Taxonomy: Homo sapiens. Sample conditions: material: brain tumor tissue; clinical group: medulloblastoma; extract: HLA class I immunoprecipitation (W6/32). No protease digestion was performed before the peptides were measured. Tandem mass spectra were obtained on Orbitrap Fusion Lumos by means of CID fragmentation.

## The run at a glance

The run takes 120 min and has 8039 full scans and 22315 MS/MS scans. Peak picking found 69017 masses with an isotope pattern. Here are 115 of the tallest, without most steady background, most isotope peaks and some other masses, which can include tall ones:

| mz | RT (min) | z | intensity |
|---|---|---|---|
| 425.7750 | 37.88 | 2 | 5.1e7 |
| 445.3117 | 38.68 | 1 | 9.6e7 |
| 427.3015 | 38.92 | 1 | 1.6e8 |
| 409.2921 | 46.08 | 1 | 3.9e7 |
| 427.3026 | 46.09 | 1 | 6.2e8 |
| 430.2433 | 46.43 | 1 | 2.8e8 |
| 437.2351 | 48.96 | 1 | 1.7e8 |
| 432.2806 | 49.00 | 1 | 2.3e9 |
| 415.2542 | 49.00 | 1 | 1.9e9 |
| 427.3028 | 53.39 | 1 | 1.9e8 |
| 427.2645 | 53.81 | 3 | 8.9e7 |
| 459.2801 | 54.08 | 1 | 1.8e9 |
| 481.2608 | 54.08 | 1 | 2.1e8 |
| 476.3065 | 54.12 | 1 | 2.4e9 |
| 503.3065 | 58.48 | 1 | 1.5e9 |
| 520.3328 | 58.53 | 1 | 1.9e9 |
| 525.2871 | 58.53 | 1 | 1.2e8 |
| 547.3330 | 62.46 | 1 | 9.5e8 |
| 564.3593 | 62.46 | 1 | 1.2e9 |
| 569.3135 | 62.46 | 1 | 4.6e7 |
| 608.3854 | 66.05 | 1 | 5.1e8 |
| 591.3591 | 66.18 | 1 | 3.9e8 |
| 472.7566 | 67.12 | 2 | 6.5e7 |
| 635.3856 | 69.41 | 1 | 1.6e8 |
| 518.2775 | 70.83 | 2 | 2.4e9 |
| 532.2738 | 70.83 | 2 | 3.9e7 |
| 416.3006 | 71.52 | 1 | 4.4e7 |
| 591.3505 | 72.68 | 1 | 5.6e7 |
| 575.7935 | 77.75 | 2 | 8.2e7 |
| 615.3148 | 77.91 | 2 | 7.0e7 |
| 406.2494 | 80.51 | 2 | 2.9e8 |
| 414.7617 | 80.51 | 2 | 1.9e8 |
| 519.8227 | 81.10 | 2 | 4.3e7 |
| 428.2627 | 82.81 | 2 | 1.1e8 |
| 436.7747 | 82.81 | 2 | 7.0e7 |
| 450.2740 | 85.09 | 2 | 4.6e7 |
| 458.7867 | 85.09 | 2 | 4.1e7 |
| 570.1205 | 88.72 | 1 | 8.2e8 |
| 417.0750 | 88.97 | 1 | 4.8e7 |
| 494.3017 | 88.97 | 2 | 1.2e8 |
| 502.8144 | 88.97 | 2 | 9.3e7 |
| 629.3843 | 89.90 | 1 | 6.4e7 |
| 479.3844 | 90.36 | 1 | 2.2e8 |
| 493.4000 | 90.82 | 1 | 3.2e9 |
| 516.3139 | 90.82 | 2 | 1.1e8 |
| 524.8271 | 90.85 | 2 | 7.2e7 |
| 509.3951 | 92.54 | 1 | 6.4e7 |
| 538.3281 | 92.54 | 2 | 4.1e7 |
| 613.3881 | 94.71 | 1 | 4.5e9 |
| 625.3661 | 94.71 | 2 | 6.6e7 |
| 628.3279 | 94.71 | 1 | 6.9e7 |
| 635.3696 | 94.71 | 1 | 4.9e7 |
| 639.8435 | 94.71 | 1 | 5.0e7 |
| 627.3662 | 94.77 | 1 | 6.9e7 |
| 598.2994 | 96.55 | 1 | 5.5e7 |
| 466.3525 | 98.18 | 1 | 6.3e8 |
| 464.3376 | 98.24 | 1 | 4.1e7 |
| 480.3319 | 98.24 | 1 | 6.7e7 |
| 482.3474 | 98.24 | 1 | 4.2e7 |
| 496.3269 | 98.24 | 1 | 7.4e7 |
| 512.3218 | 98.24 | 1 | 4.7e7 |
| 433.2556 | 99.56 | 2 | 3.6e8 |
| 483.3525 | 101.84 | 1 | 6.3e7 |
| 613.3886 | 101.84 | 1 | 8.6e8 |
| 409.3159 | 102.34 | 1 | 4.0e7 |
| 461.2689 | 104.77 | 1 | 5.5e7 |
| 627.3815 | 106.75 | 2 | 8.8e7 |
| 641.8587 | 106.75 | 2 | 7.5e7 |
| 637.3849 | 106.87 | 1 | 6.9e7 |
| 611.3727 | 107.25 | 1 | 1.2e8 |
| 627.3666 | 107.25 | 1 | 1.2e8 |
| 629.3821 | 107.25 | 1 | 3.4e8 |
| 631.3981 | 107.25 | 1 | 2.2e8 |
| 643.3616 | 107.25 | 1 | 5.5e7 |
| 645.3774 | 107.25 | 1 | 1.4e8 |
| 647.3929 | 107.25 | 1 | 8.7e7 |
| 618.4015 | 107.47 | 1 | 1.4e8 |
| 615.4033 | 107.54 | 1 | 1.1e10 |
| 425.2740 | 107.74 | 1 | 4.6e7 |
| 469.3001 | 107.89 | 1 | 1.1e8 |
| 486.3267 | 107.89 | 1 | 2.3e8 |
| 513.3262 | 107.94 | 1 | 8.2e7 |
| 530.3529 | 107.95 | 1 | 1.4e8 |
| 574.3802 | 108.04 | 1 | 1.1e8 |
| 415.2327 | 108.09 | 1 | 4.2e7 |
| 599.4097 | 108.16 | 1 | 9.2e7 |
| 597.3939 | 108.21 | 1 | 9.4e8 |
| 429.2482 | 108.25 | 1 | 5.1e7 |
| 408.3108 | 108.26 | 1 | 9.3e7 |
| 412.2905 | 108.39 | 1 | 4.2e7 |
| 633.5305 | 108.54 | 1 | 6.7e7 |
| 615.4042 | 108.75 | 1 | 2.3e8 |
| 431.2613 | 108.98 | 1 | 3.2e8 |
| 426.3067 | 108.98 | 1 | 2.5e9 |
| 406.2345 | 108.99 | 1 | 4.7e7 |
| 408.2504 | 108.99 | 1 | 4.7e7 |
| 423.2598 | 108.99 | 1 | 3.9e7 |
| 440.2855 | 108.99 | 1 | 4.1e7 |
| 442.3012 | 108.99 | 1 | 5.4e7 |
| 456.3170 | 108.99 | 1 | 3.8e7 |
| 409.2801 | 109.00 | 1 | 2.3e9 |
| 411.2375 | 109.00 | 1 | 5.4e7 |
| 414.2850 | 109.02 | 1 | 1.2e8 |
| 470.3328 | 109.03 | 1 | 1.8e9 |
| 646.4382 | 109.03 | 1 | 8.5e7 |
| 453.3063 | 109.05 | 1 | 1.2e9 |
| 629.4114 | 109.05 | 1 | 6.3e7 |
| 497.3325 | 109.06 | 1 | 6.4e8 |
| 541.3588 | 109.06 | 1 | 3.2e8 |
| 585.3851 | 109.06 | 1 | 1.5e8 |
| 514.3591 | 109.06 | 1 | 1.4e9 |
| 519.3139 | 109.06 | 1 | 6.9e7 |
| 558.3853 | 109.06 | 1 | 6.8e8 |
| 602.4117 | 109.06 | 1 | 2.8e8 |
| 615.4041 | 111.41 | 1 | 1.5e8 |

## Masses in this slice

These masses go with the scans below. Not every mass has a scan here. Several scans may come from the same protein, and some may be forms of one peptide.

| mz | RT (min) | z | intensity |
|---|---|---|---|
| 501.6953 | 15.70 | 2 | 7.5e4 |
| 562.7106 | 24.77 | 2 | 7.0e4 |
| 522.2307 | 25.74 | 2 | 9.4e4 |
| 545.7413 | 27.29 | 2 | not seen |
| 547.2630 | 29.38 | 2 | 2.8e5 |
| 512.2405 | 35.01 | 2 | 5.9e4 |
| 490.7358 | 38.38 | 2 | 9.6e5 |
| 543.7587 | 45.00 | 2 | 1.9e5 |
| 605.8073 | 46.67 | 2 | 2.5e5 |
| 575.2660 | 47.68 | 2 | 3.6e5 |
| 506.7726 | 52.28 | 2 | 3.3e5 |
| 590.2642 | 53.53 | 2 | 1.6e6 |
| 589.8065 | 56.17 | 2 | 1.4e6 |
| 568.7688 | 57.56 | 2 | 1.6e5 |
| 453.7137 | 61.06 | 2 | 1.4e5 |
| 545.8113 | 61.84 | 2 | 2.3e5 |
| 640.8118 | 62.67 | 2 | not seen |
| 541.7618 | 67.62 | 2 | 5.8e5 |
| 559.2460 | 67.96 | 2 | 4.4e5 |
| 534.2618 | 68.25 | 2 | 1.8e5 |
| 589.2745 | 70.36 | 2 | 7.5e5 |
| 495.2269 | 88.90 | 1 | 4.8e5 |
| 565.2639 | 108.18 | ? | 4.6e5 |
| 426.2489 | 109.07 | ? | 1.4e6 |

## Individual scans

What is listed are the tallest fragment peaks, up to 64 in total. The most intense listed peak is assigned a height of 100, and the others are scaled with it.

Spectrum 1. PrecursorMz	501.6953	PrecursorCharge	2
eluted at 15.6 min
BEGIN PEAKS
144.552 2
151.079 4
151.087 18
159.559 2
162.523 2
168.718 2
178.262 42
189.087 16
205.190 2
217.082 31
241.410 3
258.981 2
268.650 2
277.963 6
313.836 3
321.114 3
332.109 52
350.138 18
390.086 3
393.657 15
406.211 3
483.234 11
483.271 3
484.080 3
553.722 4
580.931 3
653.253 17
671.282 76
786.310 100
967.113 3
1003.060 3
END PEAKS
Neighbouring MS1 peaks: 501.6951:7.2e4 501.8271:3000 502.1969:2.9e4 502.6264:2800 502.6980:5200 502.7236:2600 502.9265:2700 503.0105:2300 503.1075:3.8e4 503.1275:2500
Candidates: {"SEDPSHPSM[+15.9949]": "90%"}
From: Chromodomain-helicase-DNA-binding protein 4 (CHD4, Q14839)
Fragment annotation: 189.09 [a2], 217.08 [b2], 332.11 [b3], 350.14 [y3], 393.66 [y7 2+], 653.25 [b6], 671.28 [y6], 786.31 [y7]

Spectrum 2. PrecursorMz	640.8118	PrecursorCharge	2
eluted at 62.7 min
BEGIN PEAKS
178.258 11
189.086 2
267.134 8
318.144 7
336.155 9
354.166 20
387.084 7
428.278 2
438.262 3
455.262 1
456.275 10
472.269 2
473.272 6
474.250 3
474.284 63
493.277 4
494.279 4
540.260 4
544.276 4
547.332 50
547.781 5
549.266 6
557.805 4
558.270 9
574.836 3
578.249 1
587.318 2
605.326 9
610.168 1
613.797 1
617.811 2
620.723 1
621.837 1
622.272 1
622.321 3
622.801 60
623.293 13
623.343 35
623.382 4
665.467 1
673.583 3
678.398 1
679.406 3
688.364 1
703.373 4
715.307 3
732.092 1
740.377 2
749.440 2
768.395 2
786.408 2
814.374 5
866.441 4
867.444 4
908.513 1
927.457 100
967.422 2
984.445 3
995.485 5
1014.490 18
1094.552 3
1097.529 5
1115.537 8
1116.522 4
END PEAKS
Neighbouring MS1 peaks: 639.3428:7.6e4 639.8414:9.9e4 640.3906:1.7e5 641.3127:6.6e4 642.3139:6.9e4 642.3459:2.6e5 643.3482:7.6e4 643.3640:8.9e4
Candidates: {"GEVEYHVISTF": "99%"}
From: Fatty acyl-CoA reductase 1 (FAR1, Q8WVX9)
Fragment annotation: 267.13 [y2], 336.16 [y3-H2O], 354.17 [y3], 547.78 [y9 2+], 549.27 [b10-H2O 2+], 558.27 [b10 2+], 578.25 [b5], 703.37 [y6], 715.31 [b6], 814.37 [b7], 866.44 [y7], 867.44 [y7 iso1], 927.46 [b8], 995.49 [y8], 1014.49 [b9], 1094.55 [y9], 1097.53 [b10-H2O], 1115.54 [b10]

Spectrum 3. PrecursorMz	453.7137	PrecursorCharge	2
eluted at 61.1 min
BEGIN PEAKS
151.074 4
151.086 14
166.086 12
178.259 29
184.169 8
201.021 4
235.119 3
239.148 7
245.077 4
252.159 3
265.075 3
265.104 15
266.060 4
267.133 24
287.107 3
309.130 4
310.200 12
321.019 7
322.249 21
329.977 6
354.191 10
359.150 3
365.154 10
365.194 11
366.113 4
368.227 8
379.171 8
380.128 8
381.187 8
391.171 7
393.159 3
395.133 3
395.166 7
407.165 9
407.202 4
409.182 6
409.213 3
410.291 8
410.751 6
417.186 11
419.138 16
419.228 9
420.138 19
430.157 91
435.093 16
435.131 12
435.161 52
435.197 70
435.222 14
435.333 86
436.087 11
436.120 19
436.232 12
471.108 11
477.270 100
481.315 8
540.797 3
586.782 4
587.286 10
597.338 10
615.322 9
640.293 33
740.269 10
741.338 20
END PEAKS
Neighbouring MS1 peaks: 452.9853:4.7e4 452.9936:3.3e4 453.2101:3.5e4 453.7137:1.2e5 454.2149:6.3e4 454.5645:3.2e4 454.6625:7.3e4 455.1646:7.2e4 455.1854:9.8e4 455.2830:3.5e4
Candidates: {"DEGQPITF": "99%"}
From: Interactor protein for cytohesin exchange factors 1 (IPCEF1, Q8WWN9) (or a close relative)
Fragment annotation: 166.09 [y1], 245.08 [b2], 267.13 [y2], 430.16 [b4], 477.27 [y4], 640.29 [b6], 741.34 [b7]

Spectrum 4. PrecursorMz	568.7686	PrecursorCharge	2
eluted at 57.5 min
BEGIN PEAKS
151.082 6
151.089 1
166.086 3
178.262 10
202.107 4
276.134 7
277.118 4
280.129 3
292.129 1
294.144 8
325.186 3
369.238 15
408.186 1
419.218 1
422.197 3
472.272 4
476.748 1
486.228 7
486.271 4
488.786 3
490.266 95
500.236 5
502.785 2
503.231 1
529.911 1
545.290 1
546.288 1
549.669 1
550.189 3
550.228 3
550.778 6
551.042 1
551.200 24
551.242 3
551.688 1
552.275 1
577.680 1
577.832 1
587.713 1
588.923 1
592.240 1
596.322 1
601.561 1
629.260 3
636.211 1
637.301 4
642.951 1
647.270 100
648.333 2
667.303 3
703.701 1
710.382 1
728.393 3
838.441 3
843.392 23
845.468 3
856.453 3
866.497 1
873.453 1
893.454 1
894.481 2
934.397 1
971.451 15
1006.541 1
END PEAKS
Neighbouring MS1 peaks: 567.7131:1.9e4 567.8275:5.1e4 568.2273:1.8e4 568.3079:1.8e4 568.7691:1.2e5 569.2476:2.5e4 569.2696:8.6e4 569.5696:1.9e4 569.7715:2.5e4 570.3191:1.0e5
Candidates: {"LEQEM[+15.9949]PVQF": "99%"}
From: Nardilysin (NRDC, O43847)
Fragment annotation: 166.09 [y1], 276.13 [y2-H2O], 277.12 [y2-NH3], 294.14 [y2], 325.19 [internal PVQ], 490.27 [y4], 500.24 [b4], 629.26 [b5-H2O], 637.30 [y5], 647.27 [b5], 843.39 [b7], 971.45 [b8]

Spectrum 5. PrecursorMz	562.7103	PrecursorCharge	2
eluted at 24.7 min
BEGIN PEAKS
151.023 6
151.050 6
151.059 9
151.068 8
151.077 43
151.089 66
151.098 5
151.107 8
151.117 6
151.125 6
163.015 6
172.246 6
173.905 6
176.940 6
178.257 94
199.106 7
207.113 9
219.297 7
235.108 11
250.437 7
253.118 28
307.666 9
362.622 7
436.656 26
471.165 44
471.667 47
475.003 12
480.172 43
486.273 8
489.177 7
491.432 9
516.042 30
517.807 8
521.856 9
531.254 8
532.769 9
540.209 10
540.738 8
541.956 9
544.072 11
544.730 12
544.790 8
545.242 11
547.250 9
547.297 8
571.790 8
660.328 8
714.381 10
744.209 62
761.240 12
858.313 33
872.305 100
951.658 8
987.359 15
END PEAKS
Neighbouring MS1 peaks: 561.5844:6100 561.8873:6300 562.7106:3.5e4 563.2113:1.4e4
Candidates: none found

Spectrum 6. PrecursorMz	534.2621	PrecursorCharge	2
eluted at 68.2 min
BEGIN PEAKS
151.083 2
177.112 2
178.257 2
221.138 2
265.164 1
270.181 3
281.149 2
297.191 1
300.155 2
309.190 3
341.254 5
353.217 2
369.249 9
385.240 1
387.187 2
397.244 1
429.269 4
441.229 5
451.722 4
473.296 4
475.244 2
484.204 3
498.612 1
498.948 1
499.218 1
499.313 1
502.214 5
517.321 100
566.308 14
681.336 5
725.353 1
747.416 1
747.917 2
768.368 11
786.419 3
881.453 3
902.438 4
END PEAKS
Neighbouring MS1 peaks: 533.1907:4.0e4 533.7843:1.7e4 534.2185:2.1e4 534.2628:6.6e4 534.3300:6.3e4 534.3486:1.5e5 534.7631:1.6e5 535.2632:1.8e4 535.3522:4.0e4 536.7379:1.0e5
Candidates: {"GEISDPFRF": "99%"}
From: ATP-binding cassette sub-family C member 3 (ABCC3, O15438)
Fragment annotation: 300.16 [b3], 387.19 [b4], 441.23 [y7 2+], 451.72 [b8 2+], 484.20 [b5-H2O], 502.21 [b5], 566.31 [y4], 681.34 [y5], 768.37 [y6], 881.45 [y7], 902.44 [b8]

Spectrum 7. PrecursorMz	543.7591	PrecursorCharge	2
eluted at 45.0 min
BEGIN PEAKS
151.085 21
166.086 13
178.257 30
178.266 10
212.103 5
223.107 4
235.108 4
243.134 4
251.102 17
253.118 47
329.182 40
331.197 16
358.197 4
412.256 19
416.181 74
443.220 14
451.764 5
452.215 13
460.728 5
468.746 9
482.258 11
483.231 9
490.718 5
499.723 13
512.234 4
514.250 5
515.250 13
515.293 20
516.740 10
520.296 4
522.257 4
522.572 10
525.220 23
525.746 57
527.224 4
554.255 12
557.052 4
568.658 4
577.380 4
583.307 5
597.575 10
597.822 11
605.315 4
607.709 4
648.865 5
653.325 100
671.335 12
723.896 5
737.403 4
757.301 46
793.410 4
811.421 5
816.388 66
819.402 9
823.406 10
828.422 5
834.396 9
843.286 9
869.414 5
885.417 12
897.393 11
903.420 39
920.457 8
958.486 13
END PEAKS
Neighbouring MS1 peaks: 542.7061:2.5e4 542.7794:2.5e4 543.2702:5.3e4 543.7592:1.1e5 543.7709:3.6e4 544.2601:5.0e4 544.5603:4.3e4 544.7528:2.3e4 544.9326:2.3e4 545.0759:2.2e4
Candidates: {"EEGKGAVYSF": "99%"}
From: Proteasome subunit beta type-1 (PSMB1, P20618)
Fragment annotation: 166.09 [y1], 223.11 [internal YS-CO], 235.11 [y2-H2O], 251.10 [internal YS], 253.12 [y2], 416.18 [y3], 452.22 [b9-H2O 2+], 515.25 [y4], 554.26 [b6-H2O], 653.33 [b7-H2O], 671.34 [b7], 816.39 [b8-H2O], 828.42 [y8], 834.40 [b8], 903.42 [b9-H2O]

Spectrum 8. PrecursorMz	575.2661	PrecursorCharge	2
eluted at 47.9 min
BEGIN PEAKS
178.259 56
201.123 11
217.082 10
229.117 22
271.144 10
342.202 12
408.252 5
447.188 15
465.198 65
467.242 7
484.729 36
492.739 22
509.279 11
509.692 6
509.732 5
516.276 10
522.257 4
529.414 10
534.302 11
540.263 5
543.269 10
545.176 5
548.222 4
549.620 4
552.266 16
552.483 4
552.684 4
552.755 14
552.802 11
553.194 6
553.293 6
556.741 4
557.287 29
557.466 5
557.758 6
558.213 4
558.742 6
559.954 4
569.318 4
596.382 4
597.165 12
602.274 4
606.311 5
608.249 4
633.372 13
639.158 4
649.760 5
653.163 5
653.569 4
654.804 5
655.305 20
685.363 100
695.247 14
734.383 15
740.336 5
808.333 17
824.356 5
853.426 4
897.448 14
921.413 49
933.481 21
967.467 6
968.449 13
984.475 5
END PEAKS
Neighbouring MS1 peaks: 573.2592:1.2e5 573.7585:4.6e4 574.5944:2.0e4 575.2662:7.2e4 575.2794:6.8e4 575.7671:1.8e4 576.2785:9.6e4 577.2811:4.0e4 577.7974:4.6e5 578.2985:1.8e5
Candidates: {"VELLM[+15.9949]HNDY": "99%"}
From: Importin subunit alpha-7 (KPNA6, O60684) (or a close relative)
Fragment annotation: 201.12 [a2], 229.12 [b2], 342.20 [b3], 484.73 [b8 2+], 543.27 [parent-CH4SO 2+], 695.25 [y5], 808.33 [y6], 853.43 [b7], 921.41 [y7], 968.45 [b8]

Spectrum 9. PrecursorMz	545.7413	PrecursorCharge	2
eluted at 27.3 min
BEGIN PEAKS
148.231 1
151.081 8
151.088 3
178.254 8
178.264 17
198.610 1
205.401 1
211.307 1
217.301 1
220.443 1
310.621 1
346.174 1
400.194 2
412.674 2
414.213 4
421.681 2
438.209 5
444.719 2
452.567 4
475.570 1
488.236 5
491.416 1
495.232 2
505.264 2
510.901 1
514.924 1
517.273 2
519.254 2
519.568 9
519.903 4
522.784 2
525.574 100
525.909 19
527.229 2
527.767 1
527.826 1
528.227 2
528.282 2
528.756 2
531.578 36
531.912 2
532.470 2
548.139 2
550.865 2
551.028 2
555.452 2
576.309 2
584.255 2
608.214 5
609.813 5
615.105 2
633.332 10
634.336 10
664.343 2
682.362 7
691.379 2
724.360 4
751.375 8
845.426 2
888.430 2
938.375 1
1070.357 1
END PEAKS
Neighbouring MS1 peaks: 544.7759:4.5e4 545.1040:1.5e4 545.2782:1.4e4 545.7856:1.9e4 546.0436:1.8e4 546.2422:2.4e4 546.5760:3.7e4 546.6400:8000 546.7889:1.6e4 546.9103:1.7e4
Candidates: no confident match

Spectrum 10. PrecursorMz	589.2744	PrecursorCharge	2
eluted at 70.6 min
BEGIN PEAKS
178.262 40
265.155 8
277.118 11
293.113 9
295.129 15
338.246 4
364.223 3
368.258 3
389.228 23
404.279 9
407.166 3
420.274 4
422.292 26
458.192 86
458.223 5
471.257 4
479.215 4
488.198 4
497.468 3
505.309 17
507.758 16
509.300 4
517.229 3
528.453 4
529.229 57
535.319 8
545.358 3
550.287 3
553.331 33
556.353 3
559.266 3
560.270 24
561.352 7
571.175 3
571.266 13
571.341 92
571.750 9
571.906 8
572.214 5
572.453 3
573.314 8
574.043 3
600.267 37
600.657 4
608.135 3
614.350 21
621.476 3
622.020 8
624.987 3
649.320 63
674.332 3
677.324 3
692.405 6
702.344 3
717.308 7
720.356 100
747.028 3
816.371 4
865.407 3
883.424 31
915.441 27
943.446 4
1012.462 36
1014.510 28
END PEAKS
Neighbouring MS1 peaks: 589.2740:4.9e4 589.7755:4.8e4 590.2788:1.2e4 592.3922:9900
Candidates: {"VYSEVAAYEF": "99%"}
From: Developmentally-regulated GTP-binding protein 1 (DRG1, Q9Y295)
Fragment annotation: 277.12 [y2-H2O], 293.11 [internal YE], 295.13 [y2], 458.19 [y3], 479.22 [b4], 529.23 [y4], 560.27 [b5-H2O], 600.27 [y5], 649.32 [b6], 702.34 [b7-H2O], 720.36 [b7], 865.41 [b8-H2O], 883.42 [b8], 1012.46 [b9]

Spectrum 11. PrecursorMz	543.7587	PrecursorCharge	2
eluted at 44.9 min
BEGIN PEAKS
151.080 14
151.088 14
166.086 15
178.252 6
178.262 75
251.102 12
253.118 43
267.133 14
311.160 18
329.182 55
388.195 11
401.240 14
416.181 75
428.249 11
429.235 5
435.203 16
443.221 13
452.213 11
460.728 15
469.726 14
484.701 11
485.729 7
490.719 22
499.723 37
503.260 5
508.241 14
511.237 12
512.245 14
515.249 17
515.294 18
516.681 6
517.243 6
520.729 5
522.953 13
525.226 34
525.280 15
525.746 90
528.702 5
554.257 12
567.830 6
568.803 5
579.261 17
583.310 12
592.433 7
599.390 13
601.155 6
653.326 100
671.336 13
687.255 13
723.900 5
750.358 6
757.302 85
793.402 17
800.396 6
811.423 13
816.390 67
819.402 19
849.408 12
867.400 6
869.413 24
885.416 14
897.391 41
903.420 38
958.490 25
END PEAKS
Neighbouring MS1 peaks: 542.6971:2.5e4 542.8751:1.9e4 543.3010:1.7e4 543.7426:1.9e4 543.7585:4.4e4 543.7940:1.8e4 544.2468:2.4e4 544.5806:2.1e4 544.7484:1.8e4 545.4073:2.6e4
The same precursor as scan 7 and at about the same time. Shared peaks include scan 7's b7, y1, y2, y3 and y4.
Candidates: {"EEGKGAVYSF": "90%"}
From: Proteasome subunit beta type-1 (PSMB1, P20618)
Fragment annotation: 166.09 [y1], 253.12 [y2], 416.18 [y3], 452.21 [b9-H2O 2+], 515.25 [y4], 554.26 [b6-H2O], 653.33 [b7-H2O], 671.34 [b7], 816.39 [b8-H2O], 903.42 [b9-H2O]

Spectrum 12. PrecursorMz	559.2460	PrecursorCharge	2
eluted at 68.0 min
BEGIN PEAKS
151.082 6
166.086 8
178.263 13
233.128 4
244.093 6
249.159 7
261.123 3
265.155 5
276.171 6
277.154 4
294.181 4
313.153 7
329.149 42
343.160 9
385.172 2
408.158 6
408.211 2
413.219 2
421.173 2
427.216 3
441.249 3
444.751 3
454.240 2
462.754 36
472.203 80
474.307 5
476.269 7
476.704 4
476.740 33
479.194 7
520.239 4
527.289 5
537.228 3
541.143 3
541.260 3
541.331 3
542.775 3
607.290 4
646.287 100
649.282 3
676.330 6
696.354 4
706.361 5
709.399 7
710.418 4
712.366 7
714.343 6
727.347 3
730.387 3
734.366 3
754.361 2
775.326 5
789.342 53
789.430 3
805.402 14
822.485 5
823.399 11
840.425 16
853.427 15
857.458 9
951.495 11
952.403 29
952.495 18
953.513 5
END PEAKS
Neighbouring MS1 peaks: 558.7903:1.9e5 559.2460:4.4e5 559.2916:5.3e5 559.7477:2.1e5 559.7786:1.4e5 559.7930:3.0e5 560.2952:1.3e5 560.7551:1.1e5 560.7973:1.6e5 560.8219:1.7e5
Candidates: {"NEVEPGYYF": "99%"}
From: Laminin subunit beta-1 (LAMB1, P07942)
Fragment annotation: 166.09 [y1], 244.09 [b2], 329.15 [y2], 343.16 [b3], 472.20 [b4], 646.29 [y5], 775.33 [y6], 789.34 [b7], 952.40 [b8]
Probable second peptide in the scan: LYQDGVFKF/2 at m/z 558.79, with 277.15 [b2], 294.18 [y2], 441.25 [y3], 520.24 [b4], 676.33 [b6], 712.37 [y6], 823.40 [b7], 840.43 [y7], 951.50 [b8]

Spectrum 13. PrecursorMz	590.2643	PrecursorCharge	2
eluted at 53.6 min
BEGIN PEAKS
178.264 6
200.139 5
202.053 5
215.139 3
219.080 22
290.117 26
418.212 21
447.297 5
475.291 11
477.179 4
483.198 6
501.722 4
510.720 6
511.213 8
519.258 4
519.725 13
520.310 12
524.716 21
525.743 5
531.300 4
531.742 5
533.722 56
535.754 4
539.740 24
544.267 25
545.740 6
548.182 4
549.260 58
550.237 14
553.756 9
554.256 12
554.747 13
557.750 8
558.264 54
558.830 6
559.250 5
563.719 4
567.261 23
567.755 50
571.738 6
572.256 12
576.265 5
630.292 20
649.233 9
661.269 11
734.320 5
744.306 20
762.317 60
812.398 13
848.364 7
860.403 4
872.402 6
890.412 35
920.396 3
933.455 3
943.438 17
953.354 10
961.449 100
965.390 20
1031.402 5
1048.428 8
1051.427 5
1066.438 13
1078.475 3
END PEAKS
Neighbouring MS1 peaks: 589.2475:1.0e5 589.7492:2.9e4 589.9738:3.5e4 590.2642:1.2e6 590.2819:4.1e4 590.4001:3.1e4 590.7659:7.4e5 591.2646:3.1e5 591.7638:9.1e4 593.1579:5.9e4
Candidates: no peptide assigned

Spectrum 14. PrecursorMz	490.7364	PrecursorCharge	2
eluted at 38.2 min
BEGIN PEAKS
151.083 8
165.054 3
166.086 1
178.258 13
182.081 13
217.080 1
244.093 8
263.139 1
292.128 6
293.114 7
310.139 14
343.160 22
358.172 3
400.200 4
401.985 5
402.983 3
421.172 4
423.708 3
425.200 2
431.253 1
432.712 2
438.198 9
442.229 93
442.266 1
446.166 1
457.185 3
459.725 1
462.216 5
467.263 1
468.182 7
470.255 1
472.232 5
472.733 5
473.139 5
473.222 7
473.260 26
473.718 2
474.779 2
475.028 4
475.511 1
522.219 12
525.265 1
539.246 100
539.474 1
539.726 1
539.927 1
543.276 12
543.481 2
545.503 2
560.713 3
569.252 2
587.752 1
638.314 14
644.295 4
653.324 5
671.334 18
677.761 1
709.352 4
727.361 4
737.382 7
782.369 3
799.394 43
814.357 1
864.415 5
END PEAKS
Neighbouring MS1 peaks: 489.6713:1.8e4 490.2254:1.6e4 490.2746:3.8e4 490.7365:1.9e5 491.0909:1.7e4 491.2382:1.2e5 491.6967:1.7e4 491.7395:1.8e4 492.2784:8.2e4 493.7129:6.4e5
Candidates: {"NEVVTQQY": "99%"}
From: Nardilysin (NRDC, O43847)
Fragment annotation: 182.08 [y1], 244.09 [b2], 292.13 [y2-H2O], 293.11 [y2-NH3], 310.14 [y2], 343.16 [b3], 358.17 [internal TQQ], 421.17 [y3-NH3], 425.20 [b4-NH3], 438.20 [y3], 442.23 [b4], 522.22 [y4-NH3], 525.27 [b5-H2O], 539.25 [y4], 543.28 [b5], 638.31 [y5], 653.32 [b6-H2O], 671.33 [b6], 737.38 [y6], 782.37 [b7-NH3], 799.39 [b7]

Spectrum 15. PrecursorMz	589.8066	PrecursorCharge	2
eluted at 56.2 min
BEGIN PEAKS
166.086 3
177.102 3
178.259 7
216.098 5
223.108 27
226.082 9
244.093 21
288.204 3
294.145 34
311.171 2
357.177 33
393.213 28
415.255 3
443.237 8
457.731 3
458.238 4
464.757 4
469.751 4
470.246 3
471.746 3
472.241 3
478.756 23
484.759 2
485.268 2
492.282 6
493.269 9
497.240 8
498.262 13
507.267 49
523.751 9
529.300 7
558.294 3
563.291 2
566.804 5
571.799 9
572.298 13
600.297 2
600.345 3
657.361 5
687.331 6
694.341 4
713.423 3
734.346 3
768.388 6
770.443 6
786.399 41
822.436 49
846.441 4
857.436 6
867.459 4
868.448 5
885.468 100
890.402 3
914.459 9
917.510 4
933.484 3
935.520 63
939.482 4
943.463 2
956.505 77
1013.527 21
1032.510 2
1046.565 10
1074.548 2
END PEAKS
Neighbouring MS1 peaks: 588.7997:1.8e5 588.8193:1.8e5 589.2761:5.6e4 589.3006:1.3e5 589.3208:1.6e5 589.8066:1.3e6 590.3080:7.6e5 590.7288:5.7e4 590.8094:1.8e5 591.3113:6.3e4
Candidates: {"NEIKDSVVAGF": "99%"}
From: Elongation factor 2 (EEF2, P13639)
Fragment annotation: 166.09 [y1], 216.10 [a2], 223.11 [y2], 226.08 [b2-H2O], 244.09 [b2], 294.15 [y3], 357.18 [b3], 393.21 [y4], 443.24 [b8 2+], 469.75 [b9-H2O 2+], 470.25 [b9-NH3 2+], 478.76 [b9 2+], 485.27 [b4], 492.28 [y5], 498.26 [b10-H2O 2+], 507.27 [b10 2+], 600.30 [b5], 687.33 [b6], 694.34 [y7], 768.39 [b7-H2O], 786.40 [b7], 822.44 [y8], 867.46 [b8-H2O], 868.45 [b8-NH3], 885.47 [b8], 917.51 [y9-H2O], 935.52 [y9], 939.48 [b9-NH3], 956.51 [b9], 1013.53 [b10]

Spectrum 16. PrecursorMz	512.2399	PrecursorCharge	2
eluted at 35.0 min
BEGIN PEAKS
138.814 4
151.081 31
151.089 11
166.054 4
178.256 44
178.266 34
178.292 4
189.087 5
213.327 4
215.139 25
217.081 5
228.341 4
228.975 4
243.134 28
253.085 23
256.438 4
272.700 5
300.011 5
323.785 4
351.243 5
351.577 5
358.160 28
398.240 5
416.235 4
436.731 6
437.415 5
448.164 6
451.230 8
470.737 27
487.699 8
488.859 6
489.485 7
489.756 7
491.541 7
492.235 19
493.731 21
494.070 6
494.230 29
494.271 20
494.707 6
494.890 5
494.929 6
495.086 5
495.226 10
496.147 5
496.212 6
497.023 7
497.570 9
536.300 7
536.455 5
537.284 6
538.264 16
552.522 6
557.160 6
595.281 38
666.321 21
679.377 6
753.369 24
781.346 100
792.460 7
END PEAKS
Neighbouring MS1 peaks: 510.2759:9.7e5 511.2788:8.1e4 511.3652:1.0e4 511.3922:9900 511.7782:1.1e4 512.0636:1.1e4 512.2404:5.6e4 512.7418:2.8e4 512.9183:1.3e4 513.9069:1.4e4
Candidates: {"LEDAGSREF": "99%"}
From: Basement membrane-specific heparan sulfate proteoglycan core protein (HSPG2, P98160)
Fragment annotation: 215.14 [a2], 243.13 [b2], 358.16 [b3], 451.23 [y3], 538.26 [y4], 595.28 [y5], 666.32 [y6], 781.35 [y7]

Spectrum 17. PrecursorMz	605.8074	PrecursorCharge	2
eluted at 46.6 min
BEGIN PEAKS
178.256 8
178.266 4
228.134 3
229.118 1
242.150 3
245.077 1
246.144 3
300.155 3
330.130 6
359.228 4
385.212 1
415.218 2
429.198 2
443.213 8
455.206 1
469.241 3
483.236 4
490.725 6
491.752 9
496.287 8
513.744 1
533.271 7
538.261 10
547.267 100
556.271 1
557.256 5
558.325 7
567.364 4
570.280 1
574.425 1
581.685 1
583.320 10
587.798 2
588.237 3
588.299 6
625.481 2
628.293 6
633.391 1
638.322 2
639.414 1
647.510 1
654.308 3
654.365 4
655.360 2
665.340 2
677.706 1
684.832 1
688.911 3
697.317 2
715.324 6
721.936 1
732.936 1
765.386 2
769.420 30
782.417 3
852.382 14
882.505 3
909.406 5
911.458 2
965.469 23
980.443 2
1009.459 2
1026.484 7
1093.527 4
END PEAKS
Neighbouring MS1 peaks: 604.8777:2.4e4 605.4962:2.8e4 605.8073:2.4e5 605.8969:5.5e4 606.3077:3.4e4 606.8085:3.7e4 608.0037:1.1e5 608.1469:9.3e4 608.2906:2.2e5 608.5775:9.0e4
Candidates: {"ALDEQASHIQV": "99%"}
From: Coiled-coil domain-containing protein 184 (CCDC184, Q52MB2)
Fragment annotation: 228.13 [y2-H2O], 229.12 [y2-NH3], 242.15 [internal IQ], 245.08 [internal DE], 246.14 [y2], 300.16 [b3], 359.23 [y3], 429.20 [b4], 483.24 [b9 2+], 496.29 [y4], 513.74 [y9 2+], 538.26 [b10-H2O 2+], 547.27 [b10 2+], 557.26 [b5], 583.32 [y5], 628.29 [b6], 697.32 [b7-H2O], 715.32 [b7], 765.39 [y7-NH3], 782.42 [y7], 852.38 [b8], 911.46 [y8], 965.47 [b9], 1009.46 [y9-NH3], 1026.48 [y9], 1093.53 [b10]

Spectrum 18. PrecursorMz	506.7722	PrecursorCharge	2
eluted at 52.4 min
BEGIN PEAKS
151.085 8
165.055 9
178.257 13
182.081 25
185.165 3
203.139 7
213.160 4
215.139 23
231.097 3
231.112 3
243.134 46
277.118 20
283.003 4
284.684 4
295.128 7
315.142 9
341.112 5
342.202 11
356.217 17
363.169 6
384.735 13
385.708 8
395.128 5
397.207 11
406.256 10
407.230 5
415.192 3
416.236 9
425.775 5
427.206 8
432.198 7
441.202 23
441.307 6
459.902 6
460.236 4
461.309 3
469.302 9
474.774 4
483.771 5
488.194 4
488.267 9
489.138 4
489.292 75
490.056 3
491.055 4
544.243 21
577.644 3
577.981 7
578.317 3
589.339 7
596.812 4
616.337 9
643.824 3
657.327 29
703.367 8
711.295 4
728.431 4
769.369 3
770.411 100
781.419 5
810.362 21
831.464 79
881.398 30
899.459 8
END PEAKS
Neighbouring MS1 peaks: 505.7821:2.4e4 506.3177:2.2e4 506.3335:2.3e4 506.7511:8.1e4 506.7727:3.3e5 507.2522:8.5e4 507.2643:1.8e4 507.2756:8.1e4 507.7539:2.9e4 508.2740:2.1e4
Candidates: {"LELIM[+15.9949]SKY": "99%"}
From: Suppressor of IKBKE 1 (SIKE1, Q9BRV8) (or a close relative)
Fragment annotation: 182.08 [y1], 215.14 [a2], 243.13 [b2], 356.22 [b3], 363.17 [internal M[+15.9949]SK], 385.71 [y6 2+], 397.21 [y3], 407.23 [b7-H2O 2+], 416.24 [b7 2+], 441.31 [a4], 469.30 [b4], 474.77 [parent-CH4SO 2+], 544.24 [y4], 616.34 [b5], 657.33 [y5], 703.37 [b6], 770.41 [y6], 831.46 [b7], 899.46 [y7]

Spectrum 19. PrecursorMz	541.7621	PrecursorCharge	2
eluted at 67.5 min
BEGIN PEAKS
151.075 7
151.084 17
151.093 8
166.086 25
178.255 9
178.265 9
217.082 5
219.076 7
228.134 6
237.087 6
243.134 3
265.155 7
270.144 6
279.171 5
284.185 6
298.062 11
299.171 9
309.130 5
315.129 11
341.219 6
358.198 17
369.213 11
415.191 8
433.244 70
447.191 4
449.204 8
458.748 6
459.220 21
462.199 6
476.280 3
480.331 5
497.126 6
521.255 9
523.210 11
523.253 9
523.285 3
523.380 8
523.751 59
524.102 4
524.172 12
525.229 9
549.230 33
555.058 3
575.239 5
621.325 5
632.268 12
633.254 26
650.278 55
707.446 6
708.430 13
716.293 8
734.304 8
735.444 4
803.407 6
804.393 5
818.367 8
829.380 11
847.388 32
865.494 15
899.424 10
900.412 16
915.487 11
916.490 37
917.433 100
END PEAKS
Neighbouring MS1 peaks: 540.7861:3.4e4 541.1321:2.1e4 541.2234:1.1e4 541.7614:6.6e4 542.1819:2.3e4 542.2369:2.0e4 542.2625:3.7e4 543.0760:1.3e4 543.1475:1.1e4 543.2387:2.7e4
Candidates: {"AEFNSTPAVF": "99%"}
From: Nardilysin (NRDC, O43847)
Fragment annotation: 166.09 [y1], 265.16 [y2], 270.14 [internal TPA], 369.21 [internal TPAV], 433.24 [y4], 462.20 [b4], 549.23 [b5], 621.33 [y6], 632.27 [b6-H2O], 633.25 [b6-NH3], 650.28 [b6], 818.37 [b8], 899.42 [b9-H2O], 900.41 [b9-NH3], 917.43 [b9]

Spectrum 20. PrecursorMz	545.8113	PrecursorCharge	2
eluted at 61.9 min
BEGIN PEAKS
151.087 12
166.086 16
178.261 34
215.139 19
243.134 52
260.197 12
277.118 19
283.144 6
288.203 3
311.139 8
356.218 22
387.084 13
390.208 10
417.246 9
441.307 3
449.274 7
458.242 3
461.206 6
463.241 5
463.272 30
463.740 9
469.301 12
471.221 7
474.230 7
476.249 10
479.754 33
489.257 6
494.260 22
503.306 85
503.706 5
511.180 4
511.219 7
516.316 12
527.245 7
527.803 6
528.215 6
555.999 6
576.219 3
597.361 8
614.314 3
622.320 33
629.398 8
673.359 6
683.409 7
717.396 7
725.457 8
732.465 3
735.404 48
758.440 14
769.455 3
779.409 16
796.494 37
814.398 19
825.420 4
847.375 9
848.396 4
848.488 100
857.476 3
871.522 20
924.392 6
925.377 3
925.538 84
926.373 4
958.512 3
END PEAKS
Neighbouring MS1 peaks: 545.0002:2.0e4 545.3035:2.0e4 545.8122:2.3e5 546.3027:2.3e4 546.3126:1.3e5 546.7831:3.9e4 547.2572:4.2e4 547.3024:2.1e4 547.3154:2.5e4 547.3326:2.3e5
Candidates: {"IEILQKAEF": "99%"}
From: Importin subunit alpha-7 (KPNA6, O60684) (or a close relative)
Fragment annotation: 166.09 [y1], 215.14 [a2], 243.13 [b2], 277.12 [y2-H2O], 356.22 [b3], 441.31 [a4], 463.27 [b8 2+], 469.30 [b4], 476.25 [y4-H2O], 494.26 [y4], 597.36 [b5], 622.32 [y5], 717.40 [y6-H2O], 725.46 [b6], 735.40 [y6], 796.49 [b7], 848.49 [y7], 925.54 [b8]

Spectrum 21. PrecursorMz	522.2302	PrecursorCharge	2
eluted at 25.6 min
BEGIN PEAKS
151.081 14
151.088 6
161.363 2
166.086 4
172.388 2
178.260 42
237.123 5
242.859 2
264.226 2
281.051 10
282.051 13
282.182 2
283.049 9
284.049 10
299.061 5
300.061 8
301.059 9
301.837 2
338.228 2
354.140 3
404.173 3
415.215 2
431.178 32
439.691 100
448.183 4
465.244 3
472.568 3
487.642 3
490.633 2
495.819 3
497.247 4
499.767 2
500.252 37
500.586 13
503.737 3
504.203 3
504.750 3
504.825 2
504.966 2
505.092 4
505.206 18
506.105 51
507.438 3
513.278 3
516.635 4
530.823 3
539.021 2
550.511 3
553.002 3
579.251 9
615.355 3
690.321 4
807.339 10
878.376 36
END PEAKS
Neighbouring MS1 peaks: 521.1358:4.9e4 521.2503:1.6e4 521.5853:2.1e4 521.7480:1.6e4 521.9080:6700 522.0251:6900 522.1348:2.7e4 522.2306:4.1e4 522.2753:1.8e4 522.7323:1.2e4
Candidates: {"HESPQNNAF": "99%"}
From: Protein FAM13C (FAM13C, Q8NE31)
Fragment annotation: 166.09 [y1], 237.12 [y2], 354.14 [b3], 404.17 [b7 2+], 431.18 [b8-NH3 2+], 439.69 [b8 2+], 448.18 [y4-NH3], 579.25 [b5], 690.32 [y6], 807.34 [b7], 878.38 [b8]

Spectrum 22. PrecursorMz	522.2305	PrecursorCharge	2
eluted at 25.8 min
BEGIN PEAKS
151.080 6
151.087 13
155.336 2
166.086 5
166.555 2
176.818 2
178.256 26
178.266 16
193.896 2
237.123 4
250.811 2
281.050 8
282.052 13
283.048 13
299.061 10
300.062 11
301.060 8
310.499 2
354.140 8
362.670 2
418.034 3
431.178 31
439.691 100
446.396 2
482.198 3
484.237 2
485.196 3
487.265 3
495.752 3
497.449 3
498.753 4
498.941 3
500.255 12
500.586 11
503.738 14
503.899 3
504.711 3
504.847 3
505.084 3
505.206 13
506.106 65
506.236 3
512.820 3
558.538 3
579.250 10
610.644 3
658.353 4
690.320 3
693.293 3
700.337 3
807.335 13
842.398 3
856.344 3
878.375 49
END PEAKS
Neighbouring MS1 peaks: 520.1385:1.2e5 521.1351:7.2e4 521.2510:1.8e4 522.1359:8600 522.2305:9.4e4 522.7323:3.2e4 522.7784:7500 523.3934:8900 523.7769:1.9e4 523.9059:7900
Same precursor as scan 21 and at about the same time. Recurring here: scan 21's b3, b5, b7, b8, b8 2+, y1, y2 and y6.
Candidates: {"HESPQNNAF": "99%"}
From: Protein FAM13C (FAM13C, Q8NE31)
Fragment annotation: 166.09 [y1], 237.12 [y2], 354.14 [b3], 431.18 [b8-NH3 2+], 439.69 [b8 2+], 579.25 [b5], 690.32 [y6], 693.29 [b6], 807.34 [b7], 878.38 [b8]

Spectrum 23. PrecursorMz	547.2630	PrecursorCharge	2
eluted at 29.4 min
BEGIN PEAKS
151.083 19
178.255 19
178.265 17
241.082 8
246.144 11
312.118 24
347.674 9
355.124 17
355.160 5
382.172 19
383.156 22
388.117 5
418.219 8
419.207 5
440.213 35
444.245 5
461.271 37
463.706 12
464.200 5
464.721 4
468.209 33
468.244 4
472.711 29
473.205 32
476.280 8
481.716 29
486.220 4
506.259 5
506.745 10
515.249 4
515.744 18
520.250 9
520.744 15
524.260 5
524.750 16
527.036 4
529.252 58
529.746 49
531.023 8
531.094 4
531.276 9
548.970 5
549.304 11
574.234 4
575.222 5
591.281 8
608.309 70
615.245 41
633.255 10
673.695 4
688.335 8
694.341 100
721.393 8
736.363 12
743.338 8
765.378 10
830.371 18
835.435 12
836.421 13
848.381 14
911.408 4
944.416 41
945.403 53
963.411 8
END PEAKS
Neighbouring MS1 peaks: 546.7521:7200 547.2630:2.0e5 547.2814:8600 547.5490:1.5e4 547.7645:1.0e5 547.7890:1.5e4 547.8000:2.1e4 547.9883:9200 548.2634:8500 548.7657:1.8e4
Candidates: {"EENIM[+15.9949]KSNI": "99%"}
From: Protein FAM50A (FAM50A, Q14320)
Fragment annotation: 241.08 [b2-H2O], 246.14 [y2], 355.12 [b3-H2O], 418.22 [y7 2+], 444.25 [y4-NH3], 461.27 [y4], 468.21 [b4-H2O], 472.71 [b8-H2O 2+], 473.21 [b8-NH3 2+], 481.72 [b8 2+], 486.22 [b4], 591.28 [y5-NH3], 608.31 [y5], 615.25 [b5-H2O], 633.26 [b5], 721.39 [y6], 743.34 [b6-H2O], 830.37 [b7-H2O], 835.44 [y7], 848.38 [b7], 944.42 [b8-H2O], 945.40 [b8-NH3]

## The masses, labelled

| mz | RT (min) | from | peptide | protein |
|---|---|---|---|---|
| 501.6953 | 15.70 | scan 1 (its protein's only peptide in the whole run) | SEDPSHPSM[+15.9949] | CHD4 (rests on one peptide) |
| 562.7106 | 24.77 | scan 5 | unassigned | - |
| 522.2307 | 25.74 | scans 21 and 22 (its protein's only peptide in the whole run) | HESPQNNAF | FAM13C (rests on one peptide) |
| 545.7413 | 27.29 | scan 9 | unassigned | - |
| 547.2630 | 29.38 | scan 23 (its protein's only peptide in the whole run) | EENIM[+15.9949]KSNI | FAM50A (rests on one peptide) |
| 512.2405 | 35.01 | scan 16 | LEDAGSREF | HSPG2 |
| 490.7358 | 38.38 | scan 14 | NEVVTQQY | NRDC |
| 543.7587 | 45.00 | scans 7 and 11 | EEGKGAVYSF | PSMB1 |
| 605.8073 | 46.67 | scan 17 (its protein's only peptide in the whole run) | ALDEQASHIQV | CCDC184 (rests on one peptide) |
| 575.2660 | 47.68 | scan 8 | VELLM[+15.9949]HNDY | KPNA6 (or a close relative) |
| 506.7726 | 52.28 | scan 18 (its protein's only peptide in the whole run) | LELIM[+15.9949]SKY | SIKE1 (or a close relative) (rests on one peptide) |
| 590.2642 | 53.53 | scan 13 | unassigned | - |
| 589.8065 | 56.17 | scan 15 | NEIKDSVVAGF | EEF2 |
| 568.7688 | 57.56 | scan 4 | LEQEM[+15.9949]PVQF | NRDC |
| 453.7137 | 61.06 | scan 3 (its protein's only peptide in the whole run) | DEGQPITF | IPCEF1 (or a close relative) (rests on one peptide) |
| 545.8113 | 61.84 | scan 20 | IEILQKAEF | KPNA6 (or a close relative) |
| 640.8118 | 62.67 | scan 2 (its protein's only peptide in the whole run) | GEVEYHVISTF | FAR1 (rests on one peptide) |
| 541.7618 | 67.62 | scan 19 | AEFNSTPAVF | NRDC |
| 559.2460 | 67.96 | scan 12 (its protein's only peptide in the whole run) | NEVEPGYYF | LAMB1 (rests on one peptide) |
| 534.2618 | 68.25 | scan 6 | GEISDPFRF | ABCC3 |
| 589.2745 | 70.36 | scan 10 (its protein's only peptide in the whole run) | VYSEVAAYEF | DRG1 (rests on one peptide) |
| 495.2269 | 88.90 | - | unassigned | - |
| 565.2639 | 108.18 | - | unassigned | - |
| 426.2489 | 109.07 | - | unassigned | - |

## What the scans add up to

- Scans 4, 14 and 19: 3 peptides of Nardilysin (NRDC, O43847). These scans cover residues 782-791, 886-894 and 1041-1048 of its 1151 residues.
- Scans 8 and 20: 2 peptides of Importin subunit alpha-7 (KPNA6, O60684). These scans cover residues 300-308 and 384-392 of its 536 residues. Each could also come from a close relative.